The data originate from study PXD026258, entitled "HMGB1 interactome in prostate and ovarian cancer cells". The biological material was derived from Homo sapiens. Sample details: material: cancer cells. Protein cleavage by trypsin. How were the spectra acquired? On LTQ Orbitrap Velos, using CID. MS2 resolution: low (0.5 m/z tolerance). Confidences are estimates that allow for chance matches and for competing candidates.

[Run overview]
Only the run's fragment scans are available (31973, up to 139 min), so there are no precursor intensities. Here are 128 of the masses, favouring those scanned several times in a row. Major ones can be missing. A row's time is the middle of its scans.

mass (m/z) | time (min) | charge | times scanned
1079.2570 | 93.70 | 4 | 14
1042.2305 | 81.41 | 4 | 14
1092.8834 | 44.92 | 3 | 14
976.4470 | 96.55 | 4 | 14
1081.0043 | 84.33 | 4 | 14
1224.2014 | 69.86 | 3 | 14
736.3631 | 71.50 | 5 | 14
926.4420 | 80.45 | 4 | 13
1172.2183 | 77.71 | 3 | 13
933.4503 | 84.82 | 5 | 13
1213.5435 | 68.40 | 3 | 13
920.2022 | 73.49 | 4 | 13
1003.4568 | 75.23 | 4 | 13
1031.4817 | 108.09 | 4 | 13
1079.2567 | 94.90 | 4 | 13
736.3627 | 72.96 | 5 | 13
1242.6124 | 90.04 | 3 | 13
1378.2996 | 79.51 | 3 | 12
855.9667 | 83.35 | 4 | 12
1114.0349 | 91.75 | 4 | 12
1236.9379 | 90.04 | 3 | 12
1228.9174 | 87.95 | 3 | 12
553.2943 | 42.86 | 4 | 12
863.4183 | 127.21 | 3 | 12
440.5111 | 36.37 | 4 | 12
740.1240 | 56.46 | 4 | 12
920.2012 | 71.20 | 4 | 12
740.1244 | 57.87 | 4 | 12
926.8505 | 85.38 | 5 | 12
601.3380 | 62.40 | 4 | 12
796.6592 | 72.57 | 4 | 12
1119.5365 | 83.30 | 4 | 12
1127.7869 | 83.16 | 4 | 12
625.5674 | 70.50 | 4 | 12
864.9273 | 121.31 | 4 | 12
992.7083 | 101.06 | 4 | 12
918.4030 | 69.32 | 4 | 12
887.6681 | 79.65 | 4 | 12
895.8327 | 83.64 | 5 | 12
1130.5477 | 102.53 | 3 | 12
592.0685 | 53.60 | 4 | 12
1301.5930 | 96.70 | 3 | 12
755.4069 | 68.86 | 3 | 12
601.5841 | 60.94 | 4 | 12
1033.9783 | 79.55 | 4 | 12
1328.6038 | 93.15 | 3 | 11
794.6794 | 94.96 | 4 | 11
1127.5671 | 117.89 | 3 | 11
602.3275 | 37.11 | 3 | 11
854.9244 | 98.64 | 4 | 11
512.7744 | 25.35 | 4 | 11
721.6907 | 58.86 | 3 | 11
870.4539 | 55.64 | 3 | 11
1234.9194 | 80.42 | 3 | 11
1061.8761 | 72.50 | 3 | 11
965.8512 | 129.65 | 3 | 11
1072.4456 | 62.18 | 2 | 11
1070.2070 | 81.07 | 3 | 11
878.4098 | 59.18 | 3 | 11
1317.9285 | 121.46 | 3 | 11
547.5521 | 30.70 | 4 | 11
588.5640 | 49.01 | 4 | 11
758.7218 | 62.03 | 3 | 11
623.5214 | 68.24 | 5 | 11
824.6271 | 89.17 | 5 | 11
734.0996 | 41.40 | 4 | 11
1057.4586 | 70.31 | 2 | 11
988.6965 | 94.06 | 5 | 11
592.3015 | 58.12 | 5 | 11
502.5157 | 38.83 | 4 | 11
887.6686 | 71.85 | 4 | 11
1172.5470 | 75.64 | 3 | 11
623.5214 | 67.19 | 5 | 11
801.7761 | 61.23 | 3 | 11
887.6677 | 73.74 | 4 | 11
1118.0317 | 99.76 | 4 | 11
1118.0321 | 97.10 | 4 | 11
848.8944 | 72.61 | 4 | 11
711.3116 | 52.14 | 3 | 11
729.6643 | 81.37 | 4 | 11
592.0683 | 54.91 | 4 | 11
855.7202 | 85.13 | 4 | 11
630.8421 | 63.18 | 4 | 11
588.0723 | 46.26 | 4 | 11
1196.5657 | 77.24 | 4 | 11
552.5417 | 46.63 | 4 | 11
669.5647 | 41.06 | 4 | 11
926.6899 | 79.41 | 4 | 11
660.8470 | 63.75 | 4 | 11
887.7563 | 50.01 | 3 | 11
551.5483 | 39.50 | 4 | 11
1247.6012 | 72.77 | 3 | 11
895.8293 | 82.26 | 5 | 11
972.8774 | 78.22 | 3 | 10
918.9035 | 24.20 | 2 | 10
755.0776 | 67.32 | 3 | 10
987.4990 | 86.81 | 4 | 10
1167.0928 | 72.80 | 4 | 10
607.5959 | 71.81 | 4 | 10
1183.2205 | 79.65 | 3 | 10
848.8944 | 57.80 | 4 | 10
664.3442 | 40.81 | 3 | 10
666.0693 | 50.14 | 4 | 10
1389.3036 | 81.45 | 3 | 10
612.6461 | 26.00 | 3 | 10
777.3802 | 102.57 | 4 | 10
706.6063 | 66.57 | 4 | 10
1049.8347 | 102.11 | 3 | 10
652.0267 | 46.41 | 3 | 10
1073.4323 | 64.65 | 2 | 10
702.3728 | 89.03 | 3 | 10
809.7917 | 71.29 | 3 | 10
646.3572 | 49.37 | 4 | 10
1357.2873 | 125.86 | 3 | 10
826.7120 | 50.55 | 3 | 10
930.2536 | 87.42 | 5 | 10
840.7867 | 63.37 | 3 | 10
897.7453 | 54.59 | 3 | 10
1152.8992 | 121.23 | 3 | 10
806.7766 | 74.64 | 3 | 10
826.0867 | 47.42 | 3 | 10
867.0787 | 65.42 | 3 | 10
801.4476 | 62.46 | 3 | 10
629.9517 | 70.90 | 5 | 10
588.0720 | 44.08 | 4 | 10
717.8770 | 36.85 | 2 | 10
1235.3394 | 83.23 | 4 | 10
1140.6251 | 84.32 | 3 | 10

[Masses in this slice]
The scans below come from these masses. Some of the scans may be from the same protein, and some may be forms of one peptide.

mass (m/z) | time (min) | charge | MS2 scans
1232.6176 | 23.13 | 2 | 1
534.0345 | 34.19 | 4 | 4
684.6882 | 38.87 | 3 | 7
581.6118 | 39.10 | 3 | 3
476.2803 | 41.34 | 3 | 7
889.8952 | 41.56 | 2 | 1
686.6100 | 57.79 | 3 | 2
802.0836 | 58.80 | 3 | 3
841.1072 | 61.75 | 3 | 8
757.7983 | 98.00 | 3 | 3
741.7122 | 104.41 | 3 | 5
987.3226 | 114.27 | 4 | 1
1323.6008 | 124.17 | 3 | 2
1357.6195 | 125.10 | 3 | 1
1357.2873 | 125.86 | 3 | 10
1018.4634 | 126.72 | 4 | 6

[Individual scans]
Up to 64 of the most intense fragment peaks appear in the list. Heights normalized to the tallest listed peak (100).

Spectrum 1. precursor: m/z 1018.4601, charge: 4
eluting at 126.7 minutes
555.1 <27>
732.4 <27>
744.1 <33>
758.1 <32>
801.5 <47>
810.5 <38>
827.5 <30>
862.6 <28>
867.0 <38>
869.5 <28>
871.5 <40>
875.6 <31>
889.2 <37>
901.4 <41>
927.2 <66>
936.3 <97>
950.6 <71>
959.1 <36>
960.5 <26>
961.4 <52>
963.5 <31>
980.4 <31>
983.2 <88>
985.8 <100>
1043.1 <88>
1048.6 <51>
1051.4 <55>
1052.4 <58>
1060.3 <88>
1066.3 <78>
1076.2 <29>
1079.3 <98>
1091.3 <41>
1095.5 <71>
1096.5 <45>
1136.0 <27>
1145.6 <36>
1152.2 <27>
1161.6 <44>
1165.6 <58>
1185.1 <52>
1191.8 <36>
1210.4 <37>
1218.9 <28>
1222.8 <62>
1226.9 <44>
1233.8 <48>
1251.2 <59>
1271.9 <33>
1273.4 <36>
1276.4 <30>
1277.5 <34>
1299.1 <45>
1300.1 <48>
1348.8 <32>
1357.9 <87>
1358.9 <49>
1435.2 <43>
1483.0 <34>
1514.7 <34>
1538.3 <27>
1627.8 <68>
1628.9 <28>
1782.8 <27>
Peak identities:
869.5: y7
1095.5: y9
1051.4: y19 2+
1165.6: y21 2+
1222.8: y22 2+
827.5: b8
1514.7: b14
1627.8: b15
985.8: b18 2+
1043.1: b19 2+
1136.0: b21 2+
1348.8: b26-H2O 2+
1357.9: b26 2+ or y11
1782.8: y16-H2O or b33 2+
1096.5: y9 isotope
Candidate: SLGQNPTEAELQDMINEVDADGN[Deamidated]GTIDFPEFLTMMAR
Conf.: 75%
Other candidates: anything else, probability 25%

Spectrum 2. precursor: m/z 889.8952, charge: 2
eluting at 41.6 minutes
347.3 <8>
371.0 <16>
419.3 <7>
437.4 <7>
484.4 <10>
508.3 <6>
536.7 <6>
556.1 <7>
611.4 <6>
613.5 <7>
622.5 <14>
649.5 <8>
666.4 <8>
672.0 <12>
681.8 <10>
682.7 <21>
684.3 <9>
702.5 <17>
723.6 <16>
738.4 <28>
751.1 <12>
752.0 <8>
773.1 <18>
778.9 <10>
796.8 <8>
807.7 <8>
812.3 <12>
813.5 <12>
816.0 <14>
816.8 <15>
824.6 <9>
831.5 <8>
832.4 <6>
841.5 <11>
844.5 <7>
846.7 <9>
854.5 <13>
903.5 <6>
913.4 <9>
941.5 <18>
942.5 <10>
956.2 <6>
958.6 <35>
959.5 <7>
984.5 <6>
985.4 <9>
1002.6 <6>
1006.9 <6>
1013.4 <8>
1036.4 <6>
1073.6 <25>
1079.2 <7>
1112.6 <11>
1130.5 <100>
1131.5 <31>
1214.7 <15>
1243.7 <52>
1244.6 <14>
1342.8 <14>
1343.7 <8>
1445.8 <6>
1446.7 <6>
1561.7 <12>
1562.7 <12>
Peak identities:
347.3: y3
702.5: y6
958.6: y8
1073.6: y9
1130.5: y10
1243.7: y11
622.5: y11 2+
1342.8: y12
672.0: y12 2+
1445.8: y13
723.6: y13 2+
773.1: y14 2+
816.8: y15 2+
437.4: b4
649.5: b6
1214.7: b11
1561.7: b14
684.3: y6-H2O
941.5: y8-NH3
1112.6: y10-H2O
613.5: y11-H2O 2+
807.7: y15-H2O 2+
419.3: b4-H2O
508.3: a5
942.5: y8-NH3 isotope
959.5: y8 isotope
1131.5: y10 isotope
1244.6: y11 isotope
1343.7: y12 isotope
1446.7: y13 isotope
1562.7: b14 isotope
Candidate: FSVCVLGDQQHCDEAK
Conf.: 90%

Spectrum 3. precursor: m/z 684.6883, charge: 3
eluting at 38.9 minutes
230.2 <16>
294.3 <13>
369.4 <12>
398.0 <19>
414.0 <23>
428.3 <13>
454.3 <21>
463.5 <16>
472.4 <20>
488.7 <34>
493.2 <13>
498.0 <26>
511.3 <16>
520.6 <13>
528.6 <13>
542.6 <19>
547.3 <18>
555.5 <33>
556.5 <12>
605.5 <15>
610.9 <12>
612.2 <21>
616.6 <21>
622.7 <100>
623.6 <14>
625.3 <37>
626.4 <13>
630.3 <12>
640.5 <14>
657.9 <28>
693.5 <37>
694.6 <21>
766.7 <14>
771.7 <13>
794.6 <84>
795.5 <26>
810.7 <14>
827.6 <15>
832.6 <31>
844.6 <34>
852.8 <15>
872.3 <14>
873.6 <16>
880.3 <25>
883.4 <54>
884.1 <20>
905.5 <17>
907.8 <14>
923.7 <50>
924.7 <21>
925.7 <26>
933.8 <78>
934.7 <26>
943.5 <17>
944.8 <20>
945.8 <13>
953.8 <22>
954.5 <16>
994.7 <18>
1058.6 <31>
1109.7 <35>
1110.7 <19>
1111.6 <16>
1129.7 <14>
Peak identities: none made
Candidate: not identified

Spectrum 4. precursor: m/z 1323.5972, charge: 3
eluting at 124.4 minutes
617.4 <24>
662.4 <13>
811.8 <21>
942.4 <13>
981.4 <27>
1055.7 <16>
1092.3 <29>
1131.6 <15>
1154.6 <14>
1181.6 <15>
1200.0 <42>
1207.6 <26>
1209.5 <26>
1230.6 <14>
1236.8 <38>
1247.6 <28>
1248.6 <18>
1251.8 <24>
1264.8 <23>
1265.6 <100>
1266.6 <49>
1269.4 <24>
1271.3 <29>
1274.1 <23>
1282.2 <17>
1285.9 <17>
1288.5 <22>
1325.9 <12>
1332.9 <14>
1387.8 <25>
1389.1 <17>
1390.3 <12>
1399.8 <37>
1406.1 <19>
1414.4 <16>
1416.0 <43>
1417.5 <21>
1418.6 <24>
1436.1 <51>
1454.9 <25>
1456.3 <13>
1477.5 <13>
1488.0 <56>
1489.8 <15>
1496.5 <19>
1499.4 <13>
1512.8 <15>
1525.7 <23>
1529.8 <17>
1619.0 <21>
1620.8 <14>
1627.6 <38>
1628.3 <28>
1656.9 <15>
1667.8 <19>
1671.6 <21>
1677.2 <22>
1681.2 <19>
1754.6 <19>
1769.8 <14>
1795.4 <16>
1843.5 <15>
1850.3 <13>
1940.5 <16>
Peak identities: none made
Candidate: no confident match

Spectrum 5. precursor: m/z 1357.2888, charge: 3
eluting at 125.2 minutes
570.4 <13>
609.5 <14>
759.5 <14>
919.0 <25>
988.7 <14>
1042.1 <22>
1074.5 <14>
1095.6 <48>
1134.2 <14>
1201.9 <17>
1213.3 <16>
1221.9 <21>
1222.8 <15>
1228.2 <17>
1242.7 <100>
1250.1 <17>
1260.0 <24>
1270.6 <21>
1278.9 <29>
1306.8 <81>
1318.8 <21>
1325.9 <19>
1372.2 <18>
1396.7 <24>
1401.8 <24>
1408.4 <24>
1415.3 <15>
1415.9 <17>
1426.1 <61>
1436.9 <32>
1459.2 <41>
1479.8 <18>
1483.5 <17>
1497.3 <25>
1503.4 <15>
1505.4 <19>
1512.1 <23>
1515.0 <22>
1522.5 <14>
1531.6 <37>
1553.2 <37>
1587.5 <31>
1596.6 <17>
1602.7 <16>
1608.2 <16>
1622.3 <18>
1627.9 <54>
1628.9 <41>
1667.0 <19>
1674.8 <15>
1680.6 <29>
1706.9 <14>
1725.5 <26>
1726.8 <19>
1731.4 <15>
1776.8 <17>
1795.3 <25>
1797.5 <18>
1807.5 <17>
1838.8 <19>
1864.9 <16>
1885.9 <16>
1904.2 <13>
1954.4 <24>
Peak identities:
609.5: y5
1095.6: y9
1242.7: y10
1628.9: y14
1278.9: y23 2+
1401.8: y25 2+
1522.5: y27 2+
1622.3: y29 2+
1627.9: b15
1250.1: b24 2+
1674.8: b31 2+
1731.4: b32 2+
1042.1: y19-H2O 2+
1221.9: b23 2+ or y22 2+
Candidate: SLGQNPTEAELQDMINEVDADGNGTIDFPEFLTMMAR
Conf.: 90%

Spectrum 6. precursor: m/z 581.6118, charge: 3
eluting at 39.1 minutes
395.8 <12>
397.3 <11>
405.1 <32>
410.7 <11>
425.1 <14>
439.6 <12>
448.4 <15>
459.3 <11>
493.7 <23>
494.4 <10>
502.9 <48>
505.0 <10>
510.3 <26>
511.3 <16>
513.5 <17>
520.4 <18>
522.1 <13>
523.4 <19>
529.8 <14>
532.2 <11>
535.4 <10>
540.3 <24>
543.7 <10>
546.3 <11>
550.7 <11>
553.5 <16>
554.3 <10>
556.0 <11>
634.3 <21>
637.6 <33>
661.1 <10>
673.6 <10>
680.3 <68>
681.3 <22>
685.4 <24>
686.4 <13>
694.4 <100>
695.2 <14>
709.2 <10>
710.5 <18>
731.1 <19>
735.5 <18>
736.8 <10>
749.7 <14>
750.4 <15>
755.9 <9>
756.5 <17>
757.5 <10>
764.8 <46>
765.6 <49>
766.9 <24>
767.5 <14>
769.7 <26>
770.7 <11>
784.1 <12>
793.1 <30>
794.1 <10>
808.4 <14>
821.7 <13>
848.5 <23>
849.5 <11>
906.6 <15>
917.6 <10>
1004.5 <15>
Peak identities:
405.1: y3
680.3: y6
808.4: y7
448.4: y8 2+
529.8: y9 2+
735.5: y13 2+
793.1: y14 2+
821.7: y15 2+
685.4: b7
848.5: b8
459.3: b5 or b9-H2O 2+
681.3: y6 isotope
686.4: b7 isotope
849.5: b8 isotope
Candidate: TGDGKILYSQCGDVMR
Conf.: 90%

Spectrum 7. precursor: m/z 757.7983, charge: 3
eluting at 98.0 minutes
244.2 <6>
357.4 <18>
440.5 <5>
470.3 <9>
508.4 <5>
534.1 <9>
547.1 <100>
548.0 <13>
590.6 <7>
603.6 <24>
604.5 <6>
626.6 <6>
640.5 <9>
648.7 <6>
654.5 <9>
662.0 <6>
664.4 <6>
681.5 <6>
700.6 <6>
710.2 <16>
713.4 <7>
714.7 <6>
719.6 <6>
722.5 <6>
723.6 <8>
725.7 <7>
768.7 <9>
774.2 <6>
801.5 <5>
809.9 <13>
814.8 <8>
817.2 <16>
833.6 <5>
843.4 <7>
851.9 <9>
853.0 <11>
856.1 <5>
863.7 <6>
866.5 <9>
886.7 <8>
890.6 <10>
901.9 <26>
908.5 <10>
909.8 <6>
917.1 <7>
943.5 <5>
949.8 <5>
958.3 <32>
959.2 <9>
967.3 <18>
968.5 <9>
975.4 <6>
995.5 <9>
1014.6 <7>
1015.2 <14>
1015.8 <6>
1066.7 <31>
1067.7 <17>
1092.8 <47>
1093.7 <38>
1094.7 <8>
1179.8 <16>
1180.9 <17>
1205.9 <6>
Peak identities:
244.2: y2
357.4: y3
470.3: y4
640.5: y6
768.7: y7
1092.8: y10
547.1: y10 2+
1205.9: y11
603.6: y11 2+
681.5: y13 2+
710.2: y14 2+
774.2: y15 2+
809.9: y16 2+
866.5: y17 2+
440.5: b5
654.5: b7
1066.7: b12
534.1: b12 2+
1179.8: b13
590.6: b13 2+
851.9: b18 2+
901.9: b19 2+
958.3: b20 2+
863.7: y8-H2O
1067.7: b12 isotope
1093.7: y10 isotope
Candidate: LLGGVTIAQGGVLPNIQAVLLPK
Conf.: 99%

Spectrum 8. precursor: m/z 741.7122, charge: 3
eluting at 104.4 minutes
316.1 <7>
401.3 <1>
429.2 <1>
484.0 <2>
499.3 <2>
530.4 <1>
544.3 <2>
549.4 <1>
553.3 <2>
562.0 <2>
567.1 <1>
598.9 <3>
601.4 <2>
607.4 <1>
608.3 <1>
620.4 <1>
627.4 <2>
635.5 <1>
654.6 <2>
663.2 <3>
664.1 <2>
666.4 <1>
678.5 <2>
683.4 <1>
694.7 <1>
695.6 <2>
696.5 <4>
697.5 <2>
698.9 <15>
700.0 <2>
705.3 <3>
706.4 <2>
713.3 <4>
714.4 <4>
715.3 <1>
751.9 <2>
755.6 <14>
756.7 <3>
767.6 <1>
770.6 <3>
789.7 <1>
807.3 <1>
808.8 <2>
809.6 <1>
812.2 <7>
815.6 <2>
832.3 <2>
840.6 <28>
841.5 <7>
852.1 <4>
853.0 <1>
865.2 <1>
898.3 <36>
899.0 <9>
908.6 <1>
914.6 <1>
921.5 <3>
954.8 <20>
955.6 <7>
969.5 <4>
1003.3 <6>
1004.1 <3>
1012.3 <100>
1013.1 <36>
Peak identities:
969.5: y8
698.9: y12 2+
755.6: y13 2+
812.2: y14 2+
840.6: y15 2+
954.8: y17 2+
1012.3: y18 2+
316.1: b3
714.4: b7
898.3: y7 or y16 2+
715.3: b7 isotope
Candidate: SLDLDGIIAEVKAQYEEMAK
Conf.: 99%

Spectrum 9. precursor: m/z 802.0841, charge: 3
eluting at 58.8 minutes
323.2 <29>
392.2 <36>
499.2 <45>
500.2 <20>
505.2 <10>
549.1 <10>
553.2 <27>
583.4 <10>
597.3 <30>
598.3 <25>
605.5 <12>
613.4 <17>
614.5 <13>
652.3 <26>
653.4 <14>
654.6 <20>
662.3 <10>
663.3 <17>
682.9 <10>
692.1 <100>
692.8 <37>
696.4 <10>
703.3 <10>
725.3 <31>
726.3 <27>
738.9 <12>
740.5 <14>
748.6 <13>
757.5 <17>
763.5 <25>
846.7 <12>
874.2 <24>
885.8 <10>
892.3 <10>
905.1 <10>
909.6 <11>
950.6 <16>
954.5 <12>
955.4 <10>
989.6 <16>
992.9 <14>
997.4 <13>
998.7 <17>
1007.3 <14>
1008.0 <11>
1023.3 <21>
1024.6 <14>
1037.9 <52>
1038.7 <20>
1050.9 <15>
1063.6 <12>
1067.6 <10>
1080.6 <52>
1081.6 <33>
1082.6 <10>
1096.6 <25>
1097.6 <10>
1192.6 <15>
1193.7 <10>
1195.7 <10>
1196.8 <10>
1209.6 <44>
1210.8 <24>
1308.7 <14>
Peak identities:
663.3: y6
954.5: y8
1195.7: y10
1308.7: y11
740.5: b7
1096.6: b10
549.1: b10 2+
1209.6: b11
605.5: b11 2+
992.9: b17 2+
1097.6: b10 isotope
1210.8: b11 isotope
Candidate: [-17.0265]-QCLILGEQIDLLQQYRSAVCK
Conf.: 90%

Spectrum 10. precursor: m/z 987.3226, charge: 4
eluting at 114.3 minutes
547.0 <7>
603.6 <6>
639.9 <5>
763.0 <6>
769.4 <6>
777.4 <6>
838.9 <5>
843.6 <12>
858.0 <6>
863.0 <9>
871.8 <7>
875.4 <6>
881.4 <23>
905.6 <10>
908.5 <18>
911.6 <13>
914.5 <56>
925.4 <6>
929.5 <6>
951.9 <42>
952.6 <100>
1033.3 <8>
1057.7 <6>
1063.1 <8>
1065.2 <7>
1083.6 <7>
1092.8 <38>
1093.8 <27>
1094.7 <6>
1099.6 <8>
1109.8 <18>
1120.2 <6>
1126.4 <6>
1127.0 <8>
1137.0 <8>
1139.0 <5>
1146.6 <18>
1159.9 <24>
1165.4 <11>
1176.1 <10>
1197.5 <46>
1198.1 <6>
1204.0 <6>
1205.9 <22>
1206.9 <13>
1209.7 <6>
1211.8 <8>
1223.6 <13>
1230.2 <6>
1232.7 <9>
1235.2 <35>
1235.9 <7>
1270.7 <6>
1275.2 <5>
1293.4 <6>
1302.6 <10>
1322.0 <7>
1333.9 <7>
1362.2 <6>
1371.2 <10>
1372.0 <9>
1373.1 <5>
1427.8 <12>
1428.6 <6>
Peak identities:
1092.8: y10
547.0: y10 2+
1205.9: y11
603.6: y11 2+
1232.7: y35 3+
1057.7: b19 2+
843.6: b23 3+
1371.2: b26 2+
914.5: b26 3+
1235.2: b35 3+
929.5: b8-NH3
1302.6: b11-NH3
881.4: b25 3+ or y8
1093.8: y10 isotope
1206.9: y11 isotope
Candidate: HLQLAIRNDEELNKLLGGVTIAQGGVLPNIQAVLLPK via the M+1 peak
Conf.: 55%
Other candidates: anything else, probability 45%

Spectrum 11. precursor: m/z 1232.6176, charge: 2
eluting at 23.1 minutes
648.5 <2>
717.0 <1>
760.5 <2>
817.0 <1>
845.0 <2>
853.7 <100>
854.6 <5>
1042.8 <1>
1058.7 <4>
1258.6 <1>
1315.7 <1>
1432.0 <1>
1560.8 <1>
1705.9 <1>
Peak identities: none made
Candidate: no confident match

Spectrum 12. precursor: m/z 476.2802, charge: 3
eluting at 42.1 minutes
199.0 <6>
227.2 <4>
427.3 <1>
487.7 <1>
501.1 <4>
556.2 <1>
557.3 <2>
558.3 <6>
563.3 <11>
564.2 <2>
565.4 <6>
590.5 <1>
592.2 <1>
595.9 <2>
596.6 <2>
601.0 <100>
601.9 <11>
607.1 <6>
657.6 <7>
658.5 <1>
Peak identities:
558.3: y4
501.1: y8 2+
557.3: y9 2+
601.0: y10 2+
657.6: y11 2+
227.2: b2
427.3: b4
Candidate: LLSLQGEQARRR
Conf.: 99%

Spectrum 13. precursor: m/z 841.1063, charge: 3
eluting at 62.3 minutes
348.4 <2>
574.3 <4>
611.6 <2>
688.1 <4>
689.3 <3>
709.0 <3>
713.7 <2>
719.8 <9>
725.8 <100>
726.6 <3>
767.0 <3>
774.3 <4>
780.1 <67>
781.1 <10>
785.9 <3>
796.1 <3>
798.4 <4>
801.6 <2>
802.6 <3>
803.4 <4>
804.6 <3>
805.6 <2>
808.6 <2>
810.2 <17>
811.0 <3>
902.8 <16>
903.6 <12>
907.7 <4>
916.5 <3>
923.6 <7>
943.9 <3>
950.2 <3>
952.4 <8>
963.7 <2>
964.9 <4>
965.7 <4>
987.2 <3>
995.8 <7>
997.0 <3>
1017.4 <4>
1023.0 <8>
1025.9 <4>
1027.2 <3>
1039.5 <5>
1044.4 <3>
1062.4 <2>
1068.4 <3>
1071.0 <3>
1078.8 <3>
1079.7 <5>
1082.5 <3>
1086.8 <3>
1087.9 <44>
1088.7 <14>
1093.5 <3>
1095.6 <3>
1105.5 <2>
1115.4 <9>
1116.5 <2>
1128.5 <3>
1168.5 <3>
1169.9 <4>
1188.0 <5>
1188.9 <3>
Peak identities:
963.7: y8
1087.9: y19 2+
725.8: y19 3+
780.1: b14 2+
1023.0: b18 2+
Candidate: M[+15.9949]TVPEIQRCNLASVMLQLLAM[+15.9949]K
Conf.: 80%
Other candidates: M[+15.9949]TVPEIQRCNLASVM[+15.9949]LQLLAMK, probability 10%
The doubt is over which residue is modified.

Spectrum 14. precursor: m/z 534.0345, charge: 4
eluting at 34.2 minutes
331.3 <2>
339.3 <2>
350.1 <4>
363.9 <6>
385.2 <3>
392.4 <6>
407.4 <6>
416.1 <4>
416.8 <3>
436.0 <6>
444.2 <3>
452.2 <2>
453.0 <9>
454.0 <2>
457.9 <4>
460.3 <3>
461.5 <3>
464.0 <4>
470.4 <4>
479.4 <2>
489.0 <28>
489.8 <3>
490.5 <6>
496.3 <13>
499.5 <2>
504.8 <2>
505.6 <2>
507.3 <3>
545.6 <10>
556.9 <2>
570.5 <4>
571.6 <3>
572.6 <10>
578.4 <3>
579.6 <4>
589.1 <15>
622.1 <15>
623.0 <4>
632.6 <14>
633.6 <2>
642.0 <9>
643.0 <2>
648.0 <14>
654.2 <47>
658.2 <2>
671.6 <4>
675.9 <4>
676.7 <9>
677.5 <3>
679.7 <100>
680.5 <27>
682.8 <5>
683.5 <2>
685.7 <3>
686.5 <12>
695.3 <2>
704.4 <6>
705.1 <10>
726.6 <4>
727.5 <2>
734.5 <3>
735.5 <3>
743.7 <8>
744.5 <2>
Peak identities:
489.0: y9 2+
589.1: y11 2+
632.6: y12 2+
654.2: y20 3+ or b21 3+
Candidate: SSARPGGLGSSSLYGLGASRPR
Conf.: 99%

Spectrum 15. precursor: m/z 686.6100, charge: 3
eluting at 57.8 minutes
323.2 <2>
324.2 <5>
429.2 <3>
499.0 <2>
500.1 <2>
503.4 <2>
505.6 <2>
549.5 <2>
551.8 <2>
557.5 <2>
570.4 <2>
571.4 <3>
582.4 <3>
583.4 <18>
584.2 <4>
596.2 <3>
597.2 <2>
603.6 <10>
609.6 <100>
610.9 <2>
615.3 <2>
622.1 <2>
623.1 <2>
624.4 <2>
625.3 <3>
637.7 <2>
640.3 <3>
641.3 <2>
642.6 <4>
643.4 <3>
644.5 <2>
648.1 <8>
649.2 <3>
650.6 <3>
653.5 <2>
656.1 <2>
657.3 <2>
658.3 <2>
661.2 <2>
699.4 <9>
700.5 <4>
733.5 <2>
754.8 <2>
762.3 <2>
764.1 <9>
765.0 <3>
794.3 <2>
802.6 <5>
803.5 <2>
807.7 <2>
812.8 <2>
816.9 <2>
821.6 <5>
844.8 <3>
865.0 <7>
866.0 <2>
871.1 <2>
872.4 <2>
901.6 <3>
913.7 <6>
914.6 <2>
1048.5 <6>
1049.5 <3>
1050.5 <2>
Peak identities:
648.1: y12 2+
764.1: y14 2+
865.0: y16 2+
913.7: y17 2+
609.6: y17 3+
1048.5: b11
603.6: y17-H2O 3+
699.4: y13 2+ or b14 2+
1049.5: b11 isotope
Candidate: ECPSDECGAGVFMASHFDR
Conf.: 90%

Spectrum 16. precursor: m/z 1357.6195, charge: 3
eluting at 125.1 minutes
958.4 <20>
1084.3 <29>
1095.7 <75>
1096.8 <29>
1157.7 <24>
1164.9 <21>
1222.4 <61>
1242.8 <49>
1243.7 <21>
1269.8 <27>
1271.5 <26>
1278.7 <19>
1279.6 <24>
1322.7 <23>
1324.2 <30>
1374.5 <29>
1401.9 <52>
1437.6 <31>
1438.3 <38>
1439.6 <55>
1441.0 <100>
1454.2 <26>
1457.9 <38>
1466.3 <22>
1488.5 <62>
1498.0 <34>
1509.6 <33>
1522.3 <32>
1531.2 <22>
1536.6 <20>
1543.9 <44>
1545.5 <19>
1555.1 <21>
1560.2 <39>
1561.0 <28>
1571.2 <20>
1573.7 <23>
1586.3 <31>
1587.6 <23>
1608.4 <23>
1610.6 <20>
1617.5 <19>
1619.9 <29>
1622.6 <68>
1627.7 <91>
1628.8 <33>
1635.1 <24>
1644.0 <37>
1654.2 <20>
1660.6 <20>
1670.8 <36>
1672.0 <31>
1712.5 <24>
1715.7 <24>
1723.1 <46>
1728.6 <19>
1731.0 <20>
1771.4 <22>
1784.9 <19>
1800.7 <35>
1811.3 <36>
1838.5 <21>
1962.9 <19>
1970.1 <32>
Peak identities:
1095.7: y9
1242.8: y10
1222.4: y22 2+
1278.7: y23 2+
1401.9: y25 2+
1522.3: y27 2+
1622.6: y29 2+
1627.7: b15
1970.1: b18
1488.5: b28 2+
1728.6: y31-H2O 2+
1838.5: b34-H2O 2+
1164.9: b22 2+ or y21 2+
1096.8: y9 isotope
1243.7: y10 isotope
Candidate: SLGQNPTEAELQDMINEVDADGNGTIDFPEFLTMMAR via the M+1 peak
Conf.: 45%
Other candidates: SLGQNPTEAELQDMINEVDADGN[Deamidated]GTIDFPEFLTMMAR, probability 40%; anything else, probability 15%

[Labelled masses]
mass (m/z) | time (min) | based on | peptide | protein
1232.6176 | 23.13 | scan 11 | no label | -
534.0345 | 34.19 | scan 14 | SSARPGGLGSSSLYGLGASRPR | KRT7 (or a close relative)
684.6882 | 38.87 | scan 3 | no label | -
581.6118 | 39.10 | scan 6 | TGDGKILYSQCGDVMR | MYL6
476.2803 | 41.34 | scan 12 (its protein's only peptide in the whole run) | LLSLQGEQARRR | NINL (rests on one peptide)
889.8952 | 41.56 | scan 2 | FSVCVLGDQQHCDEAK | RPL10A
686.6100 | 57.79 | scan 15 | ECPSDECGAGVFMASHFDR | RPS27A
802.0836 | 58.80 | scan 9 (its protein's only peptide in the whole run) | [-17.0265]-QCLILGEQIDLLQQYRSAVCK | SMCHD1 (rests on one peptide)
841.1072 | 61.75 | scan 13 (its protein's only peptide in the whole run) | M[+15.9949]TVPEIQRCNLASVMLQLLAM[+15.9949]K (site uncertain) | DHX33 (rests on one peptide)
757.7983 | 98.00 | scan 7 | LLGGVTIAQGGVLPNIQAVLLPK | H2AX (or a close relative)
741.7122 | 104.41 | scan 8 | SLDLDGIIAEVKAQYEEMAK | KRT7 (or a close relative)
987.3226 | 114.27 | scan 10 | HLQLAIRNDEELNKLLGGVTIAQGGVLPNIQAVLLPK via the M+1 peak (uncertain) | H2AX (or a close relative), if the peptide is right
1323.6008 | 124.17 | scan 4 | no label | -
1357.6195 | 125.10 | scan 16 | SLGQNPTEAELQDMINEVDADGNGTIDFPEFLTMMAR via the M+1 peak (modification uncertain) | CALM1
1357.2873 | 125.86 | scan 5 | SLGQNPTEAELQDMINEVDADGNGTIDFPEFLTMMAR | CALM1
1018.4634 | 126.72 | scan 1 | SLGQNPTEAELQDMINEVDADGN[Deamidated]GTIDFPEFLTMMAR (uncertain) | CALM1, if the peptide is right

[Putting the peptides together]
- Scans 8 and 14: 2 peptides of Keratin, type II cytoskeletal 7 (KRT7, P08729). These scans cover residues 27-48 and 254-273 of its 469 residues.